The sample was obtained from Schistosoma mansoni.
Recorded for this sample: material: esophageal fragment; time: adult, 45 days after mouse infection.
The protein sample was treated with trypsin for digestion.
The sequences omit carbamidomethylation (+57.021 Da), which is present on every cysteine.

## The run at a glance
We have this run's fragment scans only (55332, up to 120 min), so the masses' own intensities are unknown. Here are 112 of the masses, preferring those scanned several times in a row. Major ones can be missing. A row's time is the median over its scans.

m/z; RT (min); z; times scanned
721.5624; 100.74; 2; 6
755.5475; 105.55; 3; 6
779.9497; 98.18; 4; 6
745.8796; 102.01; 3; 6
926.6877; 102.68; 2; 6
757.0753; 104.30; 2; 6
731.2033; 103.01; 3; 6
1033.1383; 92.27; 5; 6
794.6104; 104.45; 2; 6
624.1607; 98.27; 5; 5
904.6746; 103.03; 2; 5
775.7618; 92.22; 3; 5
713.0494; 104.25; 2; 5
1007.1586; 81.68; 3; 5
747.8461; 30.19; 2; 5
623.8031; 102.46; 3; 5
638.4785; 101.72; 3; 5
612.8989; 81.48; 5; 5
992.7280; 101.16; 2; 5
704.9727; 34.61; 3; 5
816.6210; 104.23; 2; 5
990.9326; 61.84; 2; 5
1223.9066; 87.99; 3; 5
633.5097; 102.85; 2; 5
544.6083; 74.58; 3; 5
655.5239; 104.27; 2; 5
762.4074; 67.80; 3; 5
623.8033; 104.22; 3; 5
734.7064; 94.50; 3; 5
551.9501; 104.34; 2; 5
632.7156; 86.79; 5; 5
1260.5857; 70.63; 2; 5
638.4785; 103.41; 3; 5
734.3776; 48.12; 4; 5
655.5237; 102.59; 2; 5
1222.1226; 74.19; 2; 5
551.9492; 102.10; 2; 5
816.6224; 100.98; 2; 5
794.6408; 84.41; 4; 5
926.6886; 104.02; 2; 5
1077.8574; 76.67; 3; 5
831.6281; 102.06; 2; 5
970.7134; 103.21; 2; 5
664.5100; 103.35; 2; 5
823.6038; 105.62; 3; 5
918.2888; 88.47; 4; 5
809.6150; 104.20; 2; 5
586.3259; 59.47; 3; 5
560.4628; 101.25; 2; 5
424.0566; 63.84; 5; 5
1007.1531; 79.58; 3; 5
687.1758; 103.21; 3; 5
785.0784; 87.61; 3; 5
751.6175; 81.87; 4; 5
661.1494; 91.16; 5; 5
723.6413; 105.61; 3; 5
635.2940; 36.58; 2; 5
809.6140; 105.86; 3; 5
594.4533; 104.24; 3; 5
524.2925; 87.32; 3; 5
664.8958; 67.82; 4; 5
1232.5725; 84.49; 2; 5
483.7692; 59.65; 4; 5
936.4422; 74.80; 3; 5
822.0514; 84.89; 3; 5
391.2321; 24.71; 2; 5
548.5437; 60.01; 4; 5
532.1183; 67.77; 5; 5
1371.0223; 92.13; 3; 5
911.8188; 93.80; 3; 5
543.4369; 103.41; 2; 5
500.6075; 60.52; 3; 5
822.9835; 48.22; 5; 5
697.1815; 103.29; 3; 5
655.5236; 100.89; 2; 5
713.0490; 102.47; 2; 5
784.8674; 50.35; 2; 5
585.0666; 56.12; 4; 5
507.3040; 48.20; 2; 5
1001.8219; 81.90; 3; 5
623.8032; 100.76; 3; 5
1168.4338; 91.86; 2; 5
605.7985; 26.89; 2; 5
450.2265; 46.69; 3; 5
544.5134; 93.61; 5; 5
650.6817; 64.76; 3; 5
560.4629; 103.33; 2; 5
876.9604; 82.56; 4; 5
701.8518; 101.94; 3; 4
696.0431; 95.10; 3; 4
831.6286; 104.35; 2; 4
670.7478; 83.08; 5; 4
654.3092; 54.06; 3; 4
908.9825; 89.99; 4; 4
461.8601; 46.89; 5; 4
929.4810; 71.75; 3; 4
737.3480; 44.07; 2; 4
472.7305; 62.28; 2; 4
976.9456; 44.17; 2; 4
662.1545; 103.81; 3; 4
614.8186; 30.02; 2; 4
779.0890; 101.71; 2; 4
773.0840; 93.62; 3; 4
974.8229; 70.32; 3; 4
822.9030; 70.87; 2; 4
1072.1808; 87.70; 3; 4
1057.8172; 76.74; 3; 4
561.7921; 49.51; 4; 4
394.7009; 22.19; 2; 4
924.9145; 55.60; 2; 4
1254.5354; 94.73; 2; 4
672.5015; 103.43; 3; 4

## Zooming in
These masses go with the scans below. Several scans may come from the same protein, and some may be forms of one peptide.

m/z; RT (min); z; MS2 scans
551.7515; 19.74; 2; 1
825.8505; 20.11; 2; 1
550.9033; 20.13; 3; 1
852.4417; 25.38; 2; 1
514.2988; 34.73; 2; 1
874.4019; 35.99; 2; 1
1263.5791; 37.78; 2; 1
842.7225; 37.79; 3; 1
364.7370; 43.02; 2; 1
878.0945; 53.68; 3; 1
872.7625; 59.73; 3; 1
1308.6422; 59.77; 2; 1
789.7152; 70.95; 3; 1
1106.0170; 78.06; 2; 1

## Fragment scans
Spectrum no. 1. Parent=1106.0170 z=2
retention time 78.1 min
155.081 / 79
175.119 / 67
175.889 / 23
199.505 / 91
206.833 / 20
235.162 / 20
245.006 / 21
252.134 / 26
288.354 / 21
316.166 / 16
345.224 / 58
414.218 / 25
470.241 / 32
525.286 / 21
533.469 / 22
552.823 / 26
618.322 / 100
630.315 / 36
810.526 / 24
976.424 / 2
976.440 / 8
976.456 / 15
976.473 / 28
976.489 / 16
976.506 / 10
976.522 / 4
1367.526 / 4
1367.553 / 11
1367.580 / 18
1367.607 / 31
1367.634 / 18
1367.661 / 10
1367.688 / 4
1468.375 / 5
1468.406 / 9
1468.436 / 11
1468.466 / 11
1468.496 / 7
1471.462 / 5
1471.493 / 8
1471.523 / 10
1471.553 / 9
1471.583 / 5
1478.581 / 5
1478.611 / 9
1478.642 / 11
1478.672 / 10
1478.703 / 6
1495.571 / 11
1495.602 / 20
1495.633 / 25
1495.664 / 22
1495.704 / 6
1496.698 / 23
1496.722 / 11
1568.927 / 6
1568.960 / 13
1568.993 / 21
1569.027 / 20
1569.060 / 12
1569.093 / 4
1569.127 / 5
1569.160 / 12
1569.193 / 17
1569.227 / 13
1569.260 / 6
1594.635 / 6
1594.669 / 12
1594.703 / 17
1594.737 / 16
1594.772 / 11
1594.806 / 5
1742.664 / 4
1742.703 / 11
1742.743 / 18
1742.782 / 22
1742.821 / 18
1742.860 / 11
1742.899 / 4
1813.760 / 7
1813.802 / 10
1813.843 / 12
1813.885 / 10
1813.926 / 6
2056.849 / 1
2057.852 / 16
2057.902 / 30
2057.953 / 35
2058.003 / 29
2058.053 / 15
Candidate: GPPFAFVEFEDELDASDAVR (0.90)
From: Arginine/serine-rich splicing factor, putative (A0A5K4F676)
Ions assigned: b2 (155.081); y1 (175.119); b3 (252.134); int PFA (316.166); y3 (345.224); b5 (470.241); y6 (618.322); y13-17 (1478.642); b13 (1478.672); y13 (1495.664); y14 (1594.737)

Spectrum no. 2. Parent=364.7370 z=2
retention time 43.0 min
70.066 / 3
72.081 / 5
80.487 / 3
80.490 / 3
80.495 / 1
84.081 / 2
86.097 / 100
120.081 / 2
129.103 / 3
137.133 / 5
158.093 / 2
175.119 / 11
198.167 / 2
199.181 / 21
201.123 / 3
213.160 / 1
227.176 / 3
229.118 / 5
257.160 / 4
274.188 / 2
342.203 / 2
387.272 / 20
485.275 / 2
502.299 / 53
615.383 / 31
Candidate: unassigned

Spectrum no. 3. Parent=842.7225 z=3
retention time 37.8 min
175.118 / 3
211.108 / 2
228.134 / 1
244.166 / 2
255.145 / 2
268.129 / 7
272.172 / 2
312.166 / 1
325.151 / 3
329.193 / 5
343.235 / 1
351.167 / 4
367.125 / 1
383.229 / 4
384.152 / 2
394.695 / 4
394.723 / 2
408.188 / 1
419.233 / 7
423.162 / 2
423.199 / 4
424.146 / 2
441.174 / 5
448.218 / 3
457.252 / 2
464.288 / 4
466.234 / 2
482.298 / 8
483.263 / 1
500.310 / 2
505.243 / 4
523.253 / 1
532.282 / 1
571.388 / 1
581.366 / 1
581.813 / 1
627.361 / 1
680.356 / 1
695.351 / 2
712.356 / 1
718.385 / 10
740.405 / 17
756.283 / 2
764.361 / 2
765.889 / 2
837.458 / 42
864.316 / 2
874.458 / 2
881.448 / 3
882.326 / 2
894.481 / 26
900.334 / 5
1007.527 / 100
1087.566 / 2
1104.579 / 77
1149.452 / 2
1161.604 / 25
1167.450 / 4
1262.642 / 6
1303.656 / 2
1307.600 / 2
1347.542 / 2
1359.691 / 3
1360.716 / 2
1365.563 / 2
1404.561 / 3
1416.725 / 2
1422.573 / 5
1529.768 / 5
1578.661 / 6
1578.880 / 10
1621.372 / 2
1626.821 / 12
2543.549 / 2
Candidate: GPNGDEGESGPP[+15.9949]GPTGPP[+15.9949]GPP[+15.9949]GLQGPR (0.85)
From: Putative collagen alpha-1(V) chain (A0A3Q0KKN8)
Ions assigned: y1 (175.118); int PP[+15.9949] (211.108); y2-17 (255.145); int GPP[+15.9949] (268.129); y2 (272.172); y3-17 (312.166); int GPP[+15.9949]G (325.151); y3 (329.193); int PNGD (384.152); y8(2+) (419.233); b5-18 (423.162); b5-17 (424.146); b5 (441.174); y4 (457.252); int PP[+15.9949]GPTG (523.253); y6 (627.361); y14(2+) (680.356); y7 (740.405); b8 (756.283); y8 (837.458); b10-18 (882.326); y9 (894.481); b10 (900.334); y10 (1007.527); y11 (1104.579); b13-18 (1149.452); y12 (1161.604); b13 (1167.450); y13 (1262.642); b15-18 (1347.542); y14 (1359.691); b15 (1365.563); b16-18 (1404.561); y15 (1416.725); b16 (1422.573); y16 (1529.768); y17 (1626.821)

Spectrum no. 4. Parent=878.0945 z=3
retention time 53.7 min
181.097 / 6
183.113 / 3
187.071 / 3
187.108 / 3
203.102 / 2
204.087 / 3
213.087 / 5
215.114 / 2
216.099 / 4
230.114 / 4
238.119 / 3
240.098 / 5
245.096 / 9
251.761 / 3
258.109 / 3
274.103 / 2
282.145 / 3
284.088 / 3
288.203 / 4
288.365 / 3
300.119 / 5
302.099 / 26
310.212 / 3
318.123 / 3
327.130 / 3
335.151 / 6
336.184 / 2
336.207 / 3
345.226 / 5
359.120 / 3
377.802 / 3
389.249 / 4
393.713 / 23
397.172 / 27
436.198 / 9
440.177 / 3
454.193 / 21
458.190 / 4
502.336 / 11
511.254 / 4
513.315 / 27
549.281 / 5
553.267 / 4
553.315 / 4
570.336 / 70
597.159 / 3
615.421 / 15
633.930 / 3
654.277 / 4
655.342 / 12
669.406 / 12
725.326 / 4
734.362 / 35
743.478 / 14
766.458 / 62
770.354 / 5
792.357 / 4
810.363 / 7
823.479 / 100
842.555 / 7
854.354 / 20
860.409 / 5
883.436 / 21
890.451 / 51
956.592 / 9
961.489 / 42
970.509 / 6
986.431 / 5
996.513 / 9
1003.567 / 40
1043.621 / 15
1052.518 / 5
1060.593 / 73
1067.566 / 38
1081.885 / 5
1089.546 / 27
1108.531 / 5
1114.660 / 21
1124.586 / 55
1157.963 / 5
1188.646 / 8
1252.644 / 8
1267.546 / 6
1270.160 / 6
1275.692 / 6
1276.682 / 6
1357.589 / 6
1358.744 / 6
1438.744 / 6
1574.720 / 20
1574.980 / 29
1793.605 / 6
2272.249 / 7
Candidate: DGEVGPP[+15.9949]GEP[+15.9949]GSVGLQGPM[+15.9949]GPVGPAGLR (0.65)
From: Putative collagen alpha-1(V) chain (A0A3Q0KKN8), if the peptide is right
Ions assigned: int P[+15.9949]GS-18 (240.098); int P[+15.9949]GS (258.109); a3 (274.103); b3-18 (284.088); y2 (288.203); int P[+15.9949]GE (300.119); b3 (302.099); y3 (345.226); int PP[+15.9949]GE (397.172); b5-18 (440.177); b5 (458.190); y5 (513.315); y6-17 (553.315); y6 (570.336); y7 (669.406); y8 (766.458); y9 (823.479); b9 (854.354); y10 (970.509); y11-64 (1003.567); y12-64 (1060.593); y11 (1067.566); y12 (1124.586); y13-64 (1188.646); y13 (1252.644); b14 (1267.546)

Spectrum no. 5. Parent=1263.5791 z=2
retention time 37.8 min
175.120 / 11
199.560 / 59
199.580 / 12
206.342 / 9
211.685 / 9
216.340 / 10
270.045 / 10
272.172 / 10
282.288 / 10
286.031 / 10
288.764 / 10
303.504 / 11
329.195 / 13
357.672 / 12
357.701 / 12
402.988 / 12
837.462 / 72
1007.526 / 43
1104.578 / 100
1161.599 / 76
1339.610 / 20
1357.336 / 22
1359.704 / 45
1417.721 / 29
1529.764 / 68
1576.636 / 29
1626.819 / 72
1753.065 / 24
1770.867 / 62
Candidate: GPNGDEGESGPP[+15.9949]GPTGPP[+15.9949]GPP[+15.9949]GLQGPR (0.35)
From: Putative collagen alpha-1(V) chain (A0A3Q0KKN8), if the peptide is right
Ions assigned: y1 (175.120); y2 (272.172); y3 (329.195); y8 (837.462); y10 (1007.526); y11 (1104.578); y12 (1161.599); y14 (1359.704); y16 (1529.764); y17 (1626.819); y19 (1770.867)

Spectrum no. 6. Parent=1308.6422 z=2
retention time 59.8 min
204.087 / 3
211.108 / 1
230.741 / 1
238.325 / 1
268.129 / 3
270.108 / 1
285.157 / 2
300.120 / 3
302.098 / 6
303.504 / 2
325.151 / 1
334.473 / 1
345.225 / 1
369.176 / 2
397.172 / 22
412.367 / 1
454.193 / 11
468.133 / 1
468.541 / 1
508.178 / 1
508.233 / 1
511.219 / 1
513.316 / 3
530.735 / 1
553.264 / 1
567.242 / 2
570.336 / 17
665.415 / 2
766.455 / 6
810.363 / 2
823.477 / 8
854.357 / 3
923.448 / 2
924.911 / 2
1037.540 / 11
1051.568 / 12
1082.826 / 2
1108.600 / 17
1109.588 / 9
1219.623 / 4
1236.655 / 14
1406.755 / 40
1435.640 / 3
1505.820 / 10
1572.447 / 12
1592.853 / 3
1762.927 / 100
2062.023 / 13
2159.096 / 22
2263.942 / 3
Candidate: DGEVGPP[+15.9949]GEP[+15.9949]GSVGLQGPMGPVGPAGLR (0.70)
From: Putative collagen alpha-1(V) chain (A0A3Q0KKN8), if the peptide is right
Ions assigned: int PP[+15.9949] (211.108); int GPP[+15.9949] (268.129); int P[+15.9949]GE (300.120); b3 (302.098); int GPP[+15.9949]G (325.151); y3 (345.225); int PP[+15.9949]GE (397.172); y5 (513.316); int PP[+15.9949]GEP[+15.9949]G (567.242); y6 (570.336); y8 (766.455); y9 (823.477); b9 (854.357); y11 (1051.568); y12 (1108.600); y13-17 (1219.623); y13 (1236.655); y15 (1406.755); y16 (1505.820); y17 (1592.853); y19 (1762.927); y22 (2062.023); y23 (2159.096)

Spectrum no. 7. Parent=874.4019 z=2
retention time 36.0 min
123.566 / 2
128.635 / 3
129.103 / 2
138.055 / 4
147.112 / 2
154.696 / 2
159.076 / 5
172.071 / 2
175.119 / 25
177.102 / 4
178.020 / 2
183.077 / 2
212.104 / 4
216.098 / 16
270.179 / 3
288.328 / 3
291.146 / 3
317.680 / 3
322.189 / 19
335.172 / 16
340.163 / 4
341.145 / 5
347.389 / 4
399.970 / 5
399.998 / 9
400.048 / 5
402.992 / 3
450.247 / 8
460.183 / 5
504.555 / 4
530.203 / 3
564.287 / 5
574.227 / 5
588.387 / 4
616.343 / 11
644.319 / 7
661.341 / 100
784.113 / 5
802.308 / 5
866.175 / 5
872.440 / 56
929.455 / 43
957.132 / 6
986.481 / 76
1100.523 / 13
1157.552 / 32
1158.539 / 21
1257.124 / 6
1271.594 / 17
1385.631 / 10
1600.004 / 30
Candidate: TGGFNNGNGGPNPNQFR (0.99)
From: Arginine/serine-rich splicing factor, putative (A0A5K4F676)
Ions assigned: b2 (159.076); int NG (172.071); y1 (175.119); int PN (212.104); b3 (216.098); y2 (322.189); int PNQ (340.163); y3 (450.247); b5-17 (460.183); y4 (564.287); b6-17 (574.227); y5-17 (644.319); y5 (661.341); b9-17 (802.308); y7 (872.440); y8 (929.455); y9 (986.481); y10 (1100.523); y11 (1157.552); y12 (1271.594); y13 (1385.631)

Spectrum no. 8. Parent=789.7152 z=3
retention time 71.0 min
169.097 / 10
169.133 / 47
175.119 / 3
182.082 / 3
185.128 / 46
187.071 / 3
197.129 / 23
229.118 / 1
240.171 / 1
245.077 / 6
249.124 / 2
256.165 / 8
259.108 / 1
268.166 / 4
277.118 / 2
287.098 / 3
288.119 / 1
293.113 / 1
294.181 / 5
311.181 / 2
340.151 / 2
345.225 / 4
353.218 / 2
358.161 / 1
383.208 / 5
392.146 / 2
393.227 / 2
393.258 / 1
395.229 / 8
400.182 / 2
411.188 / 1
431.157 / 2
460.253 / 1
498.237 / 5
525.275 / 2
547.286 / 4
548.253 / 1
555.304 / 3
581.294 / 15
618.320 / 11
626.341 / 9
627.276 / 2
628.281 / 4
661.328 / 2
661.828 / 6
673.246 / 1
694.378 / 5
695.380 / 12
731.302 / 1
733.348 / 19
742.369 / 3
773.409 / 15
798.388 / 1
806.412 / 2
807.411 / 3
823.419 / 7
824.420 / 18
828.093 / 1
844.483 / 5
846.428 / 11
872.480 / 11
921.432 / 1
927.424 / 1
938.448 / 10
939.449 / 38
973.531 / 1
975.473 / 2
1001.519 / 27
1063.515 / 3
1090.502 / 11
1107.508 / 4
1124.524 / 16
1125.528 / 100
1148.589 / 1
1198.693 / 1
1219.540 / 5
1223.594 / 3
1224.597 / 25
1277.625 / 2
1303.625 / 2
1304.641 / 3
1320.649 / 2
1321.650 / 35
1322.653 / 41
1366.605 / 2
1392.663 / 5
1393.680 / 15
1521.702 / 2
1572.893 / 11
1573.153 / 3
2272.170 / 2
Compared with scan 1, the neutral mass is about 156.10 Da heavier. The peaks in common include scan 1's y1, y3 and y6. Shifted by that mass: that scan's b2 to 311.181 (b3 here), b5 to 626.341 (b6 here).
Candidate: RGPPFAFVEFEDELDASDAVR (0.99)
From: Arginine/serine-rich splicing factor, putative (A0A5K4F676)
Ions assigned: y1 (175.119); b3 (311.181); y3 (345.225); y4 (460.253); y5 (547.286); b5 (555.304); y6 (618.320); b6 (626.341); y7 (733.348); b7 (773.409); a8 (844.483); y8 (846.428); b8 (872.480); a9 (973.531); y9 (975.473); b9 (1001.519); y10 (1090.502); b10 (1148.589); y11 (1219.540); b11 (1277.625); y12 (1366.605); b12 (1392.663); b13 (1521.702)
Further peaks fit a co-eluting peptide: ALAPVWDELGETFK, 2+, precursor 788.41. Ions: b2 (185.128); b3 (256.165); y2 (294.181); b4 (353.218); y3 (395.229); y5 (581.294); y6 (694.378); y7 (823.419); y8 (938.448); y9 (1124.524); y10 (1223.594); y11 (1320.649)

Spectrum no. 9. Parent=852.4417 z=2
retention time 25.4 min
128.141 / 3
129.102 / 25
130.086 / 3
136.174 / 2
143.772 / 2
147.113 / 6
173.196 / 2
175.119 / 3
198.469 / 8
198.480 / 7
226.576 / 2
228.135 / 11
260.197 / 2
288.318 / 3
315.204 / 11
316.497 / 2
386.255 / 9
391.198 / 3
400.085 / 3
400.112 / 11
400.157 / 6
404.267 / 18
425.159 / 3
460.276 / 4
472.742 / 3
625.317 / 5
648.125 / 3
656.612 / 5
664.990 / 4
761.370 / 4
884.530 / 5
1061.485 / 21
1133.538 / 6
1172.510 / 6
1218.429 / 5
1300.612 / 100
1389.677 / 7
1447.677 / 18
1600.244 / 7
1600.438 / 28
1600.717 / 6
Candidate: none found

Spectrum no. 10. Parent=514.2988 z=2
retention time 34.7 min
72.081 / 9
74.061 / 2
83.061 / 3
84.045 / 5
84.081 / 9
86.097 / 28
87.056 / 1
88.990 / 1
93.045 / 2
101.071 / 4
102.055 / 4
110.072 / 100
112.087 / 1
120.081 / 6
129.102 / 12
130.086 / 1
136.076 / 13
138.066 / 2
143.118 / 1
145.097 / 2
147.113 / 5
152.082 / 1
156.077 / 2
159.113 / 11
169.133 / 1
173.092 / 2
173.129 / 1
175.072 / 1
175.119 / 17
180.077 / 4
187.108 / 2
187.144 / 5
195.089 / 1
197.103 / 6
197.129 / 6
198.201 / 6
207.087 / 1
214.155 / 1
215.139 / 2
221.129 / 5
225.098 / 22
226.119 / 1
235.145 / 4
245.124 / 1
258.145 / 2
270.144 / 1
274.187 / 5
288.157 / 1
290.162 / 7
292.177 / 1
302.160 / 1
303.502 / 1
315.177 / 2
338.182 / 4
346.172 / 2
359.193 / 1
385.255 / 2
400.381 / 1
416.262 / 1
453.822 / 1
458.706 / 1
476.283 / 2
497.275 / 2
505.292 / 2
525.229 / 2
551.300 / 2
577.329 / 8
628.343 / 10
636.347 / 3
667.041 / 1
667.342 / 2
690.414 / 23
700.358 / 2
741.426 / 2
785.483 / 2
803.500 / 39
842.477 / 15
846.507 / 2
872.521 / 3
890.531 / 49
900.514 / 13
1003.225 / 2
Candidate: HSILTLTSR (0.99)
From: sphingomyelin phosphodiesterase (G4LZ71)
Ions assigned: T immonium (74.061); L/I immonium (86.097); H immonium (110.072); R-17 immonium (112.087); y1 (175.119); int LT-28 (187.144); a2 (197.103); int LT-18 (197.129); b2-18 (207.087); int LT (215.139); b2 (225.098); y2-17 (245.124); b3 (338.182); y3-17 (346.172); y4 (476.283); prec-18(2+) (505.292); y5 (577.329); y6 (690.414); y7-18 (785.483); y7 (803.500); y8-18 (872.521); y8 (890.531)

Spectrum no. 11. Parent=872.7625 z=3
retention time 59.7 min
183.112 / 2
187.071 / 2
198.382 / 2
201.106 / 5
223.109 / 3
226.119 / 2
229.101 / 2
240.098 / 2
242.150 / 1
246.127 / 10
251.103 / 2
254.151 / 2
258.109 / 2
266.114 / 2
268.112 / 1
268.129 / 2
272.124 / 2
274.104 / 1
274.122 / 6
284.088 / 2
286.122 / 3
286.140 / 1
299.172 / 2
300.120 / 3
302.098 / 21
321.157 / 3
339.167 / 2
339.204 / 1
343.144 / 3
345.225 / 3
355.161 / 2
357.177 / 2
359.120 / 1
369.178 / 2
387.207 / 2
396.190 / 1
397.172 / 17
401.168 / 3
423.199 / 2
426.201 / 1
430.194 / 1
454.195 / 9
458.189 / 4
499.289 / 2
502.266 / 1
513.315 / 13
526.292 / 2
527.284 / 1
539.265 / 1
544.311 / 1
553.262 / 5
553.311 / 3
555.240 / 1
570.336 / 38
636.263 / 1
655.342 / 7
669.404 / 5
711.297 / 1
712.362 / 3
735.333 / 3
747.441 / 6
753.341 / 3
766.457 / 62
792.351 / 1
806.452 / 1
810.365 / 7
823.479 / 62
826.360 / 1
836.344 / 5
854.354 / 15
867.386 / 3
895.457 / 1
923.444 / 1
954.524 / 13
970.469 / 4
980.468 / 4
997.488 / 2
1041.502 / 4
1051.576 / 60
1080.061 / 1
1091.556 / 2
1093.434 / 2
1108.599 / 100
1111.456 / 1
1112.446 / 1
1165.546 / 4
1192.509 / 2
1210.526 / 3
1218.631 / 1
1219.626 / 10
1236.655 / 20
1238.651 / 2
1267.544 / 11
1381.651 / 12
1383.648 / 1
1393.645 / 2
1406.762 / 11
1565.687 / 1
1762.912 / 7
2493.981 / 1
Candidate: DGEVGPP[+15.9949]GEP[+15.9949]GSVGLQGPMGPVGPAGLR (0.75)
From: Putative collagen alpha-1(V) chain (A0A3Q0KKN8), if the peptide is right
Ions assigned: int GE (187.071); int PM-28 (201.106); int GPA (226.119); int PM (229.101); int P[+15.9949]GS-18 (240.098); int LQ (242.150); int VGP (254.151); int P[+15.9949]GS (258.109); int GPP[+15.9949] (268.129); a3 (274.104); b3-18 (284.088); int GPM (286.122); int GEV (286.140); int GLQ (299.172); int P[+15.9949]GE (300.120); b3 (302.098); int PAGL (339.204); int GPMG (343.144); y3 (345.225); int P[+15.9949]GSV (357.177); int PP[+15.9949]GE (397.172); b4 (401.168); a5 (430.194); b5 (458.189); y5 (513.315); y11(2+) (526.292); int P[+15.9949]GSVGL (527.284); int PMGPVG (539.265); y6-17 (553.311); b6 (555.240); y6 (570.336); y7 (669.404); y8 (766.457); y9-17 (806.452); y9 (823.479); a9 (826.360); b9-18 (836.344); b9 (854.354); y10 (954.524); y11 (1051.576); y23(2+) (1080.061); b12-18 (1093.434); y12 (1108.599); b12 (1111.456); b13-18 (1192.509); b13 (1210.526); y13-17 (1219.626); y13 (1236.655); b14 (1267.544); y15 (1406.762); y19 (1762.912)

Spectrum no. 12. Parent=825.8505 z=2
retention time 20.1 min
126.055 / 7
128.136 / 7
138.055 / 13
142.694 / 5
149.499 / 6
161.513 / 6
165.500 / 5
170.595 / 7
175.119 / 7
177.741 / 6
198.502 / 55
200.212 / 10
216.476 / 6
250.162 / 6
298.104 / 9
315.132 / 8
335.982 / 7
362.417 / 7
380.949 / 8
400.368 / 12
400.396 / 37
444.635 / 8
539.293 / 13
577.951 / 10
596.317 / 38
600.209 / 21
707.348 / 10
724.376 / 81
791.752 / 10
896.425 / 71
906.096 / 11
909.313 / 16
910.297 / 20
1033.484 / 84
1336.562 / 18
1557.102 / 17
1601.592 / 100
Candidate: unidentified

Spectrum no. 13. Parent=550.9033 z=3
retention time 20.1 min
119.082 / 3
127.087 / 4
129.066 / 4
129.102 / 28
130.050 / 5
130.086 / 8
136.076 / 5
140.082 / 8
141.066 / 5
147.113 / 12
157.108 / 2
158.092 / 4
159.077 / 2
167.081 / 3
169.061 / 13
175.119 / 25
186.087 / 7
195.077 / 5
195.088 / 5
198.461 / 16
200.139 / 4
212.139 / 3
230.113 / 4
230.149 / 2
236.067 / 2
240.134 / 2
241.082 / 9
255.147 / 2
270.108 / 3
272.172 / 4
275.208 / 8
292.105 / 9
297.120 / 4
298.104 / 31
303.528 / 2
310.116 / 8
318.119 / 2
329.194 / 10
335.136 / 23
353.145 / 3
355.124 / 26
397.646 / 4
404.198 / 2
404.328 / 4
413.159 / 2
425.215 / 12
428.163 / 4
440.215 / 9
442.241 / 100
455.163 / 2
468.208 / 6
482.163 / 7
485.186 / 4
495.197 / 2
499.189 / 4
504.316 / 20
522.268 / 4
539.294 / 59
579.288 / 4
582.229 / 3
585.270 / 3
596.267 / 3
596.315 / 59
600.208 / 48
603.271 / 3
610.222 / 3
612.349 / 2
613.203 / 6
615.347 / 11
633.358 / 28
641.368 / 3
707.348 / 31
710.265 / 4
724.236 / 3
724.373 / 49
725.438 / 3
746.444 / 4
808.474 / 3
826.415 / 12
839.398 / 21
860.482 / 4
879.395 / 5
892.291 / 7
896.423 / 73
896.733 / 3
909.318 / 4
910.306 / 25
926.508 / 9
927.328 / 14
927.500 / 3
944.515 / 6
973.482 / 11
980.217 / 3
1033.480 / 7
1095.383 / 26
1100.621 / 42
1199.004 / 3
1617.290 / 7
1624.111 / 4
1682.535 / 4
Candidate: QGEMGDHGDQGPP[+15.9949]GPR (0.90)
From: Putative collagen alpha-1(V) chain (A0A3Q0KKN8)
Ions assigned: y1-18 (157.108); a2 (158.092); b2-17 (169.061); y1 (175.119); b2 (186.087); int HG (195.088); y2-17 (255.147); y2 (272.172); b3-18 (297.120); b3-17 (298.104); int GDH (310.116); y3 (329.194); b8-18(2+) (397.646); y4-17 (425.215); b4-18 (428.163); y4 (442.241); b9-18(2+) (455.163); b5-18 (485.186); y5-17 (522.268); y5 (539.294); y6-17 (579.288); y6 (596.315); b6-18 (600.208); y12(2+) (603.271); y7-17 (707.348); y7 (724.373); y8 (839.398); y9-17 (879.395); y9 (896.423); b9-18 (909.318); b9-17 (910.306); b9 (927.328); y10 (1033.480); b11-17 (1095.383)

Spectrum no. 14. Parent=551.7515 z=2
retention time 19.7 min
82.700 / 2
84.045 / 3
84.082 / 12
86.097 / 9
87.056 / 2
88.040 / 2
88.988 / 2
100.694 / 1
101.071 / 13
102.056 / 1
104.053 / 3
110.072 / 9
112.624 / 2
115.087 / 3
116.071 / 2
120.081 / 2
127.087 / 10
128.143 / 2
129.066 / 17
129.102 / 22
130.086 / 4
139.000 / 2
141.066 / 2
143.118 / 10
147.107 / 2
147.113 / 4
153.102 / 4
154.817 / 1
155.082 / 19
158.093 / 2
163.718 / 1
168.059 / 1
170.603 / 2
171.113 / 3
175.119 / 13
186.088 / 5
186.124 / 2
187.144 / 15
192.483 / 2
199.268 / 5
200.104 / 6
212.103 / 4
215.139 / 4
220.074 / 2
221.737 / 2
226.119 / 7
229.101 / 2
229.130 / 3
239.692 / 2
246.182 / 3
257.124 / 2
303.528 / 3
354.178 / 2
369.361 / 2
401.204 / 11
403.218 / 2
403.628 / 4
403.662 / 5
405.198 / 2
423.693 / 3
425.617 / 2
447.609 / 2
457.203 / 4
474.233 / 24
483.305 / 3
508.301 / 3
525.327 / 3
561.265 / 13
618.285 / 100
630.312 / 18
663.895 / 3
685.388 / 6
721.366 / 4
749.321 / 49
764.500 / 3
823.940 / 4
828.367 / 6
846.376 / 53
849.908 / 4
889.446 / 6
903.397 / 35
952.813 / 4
Candidate: GAAGPMGSP[+15.9949]GER (0.99)
From: Putative collagen alpha-1(V) chain (A0A3Q0KKN8)
Ions assigned: E-18 immonium (84.045); a2 (101.071); E immonium (102.056); M immonium (104.053); int GP-28 (127.087); b2 (129.066); int GP (155.082); y1-17 (158.093); y1 (175.119); b3 (200.104); int AGP (226.119); int PM (229.101); a4 (229.130); b4 (257.124); b5 (354.178); y8(2+) (423.693); y4-17 (457.203); y4 (474.233); y5 (561.265); y6 (618.285); y7 (749.321); y8-18 (828.367); y8 (846.376); y9 (903.397)

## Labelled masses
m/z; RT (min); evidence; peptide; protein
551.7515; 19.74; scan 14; GAAGPMGSP[+15.9949]GER; Putative collagen alpha-1(V) chain (A0A3Q0KKN8)
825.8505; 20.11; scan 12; not assigned; -
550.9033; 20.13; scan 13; QGEMGDHGDQGPP[+15.9949]GPR; Putative collagen alpha-1(V) chain (A0A3Q0KKN8)
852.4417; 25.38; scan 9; not assigned; -
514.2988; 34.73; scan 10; HSILTLTSR; sphingomyelin phosphodiesterase (G4LZ71)
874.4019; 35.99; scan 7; TGGFNNGNGGPNPNQFR; Arginine/serine-rich splicing factor, putative (A0A5K4F676)
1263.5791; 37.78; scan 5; GPNGDEGESGPP[+15.9949]GPTGPP[+15.9949]GPP[+15.9949]GLQGPR (only a guess); Putative collagen alpha-1(V) chain (A0A3Q0KKN8), if the peptide is right
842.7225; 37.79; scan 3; GPNGDEGESGPP[+15.9949]GPTGPP[+15.9949]GPP[+15.9949]GLQGPR; Putative collagen alpha-1(V) chain (A0A3Q0KKN8)
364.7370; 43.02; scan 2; not assigned; -
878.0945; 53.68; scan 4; DGEVGPP[+15.9949]GEP[+15.9949]GSVGLQGPM[+15.9949]GPVGPAGLR (uncertain); Putative collagen alpha-1(V) chain (A0A3Q0KKN8), if the peptide is right
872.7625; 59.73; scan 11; DGEVGPP[+15.9949]GEP[+15.9949]GSVGLQGPMGPVGPAGLR (uncertain); Putative collagen alpha-1(V) chain (A0A3Q0KKN8), if the peptide is right
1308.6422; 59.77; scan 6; DGEVGPP[+15.9949]GEP[+15.9949]GSVGLQGPMGPVGPAGLR (uncertain); Putative collagen alpha-1(V) chain (A0A3Q0KKN8), if the peptide is right
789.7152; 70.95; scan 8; RGPPFAFVEFEDELDASDAVR; Arginine/serine-rich splicing factor, putative (A0A5K4F676)
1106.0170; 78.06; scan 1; GPPFAFVEFEDELDASDAVR; Arginine/serine-rich splicing factor, putative (A0A5K4F676)

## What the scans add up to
- Scans 1, 7 and 8: 3 peptides of Arginine/serine-rich splicing factor, putative (A0A5K4F676). These scans cover residues 43-63 and 82-98 of its 224 residues.
- Scans 3, 13 and 14: 3 peptides of Putative collagen alpha-1(V) chain (A0A3Q0KKN8). These scans cover residues 1215-1226 and 1310-1352 of its 1662 residues. Scans 4, 5, 6 and 11 may belong here too.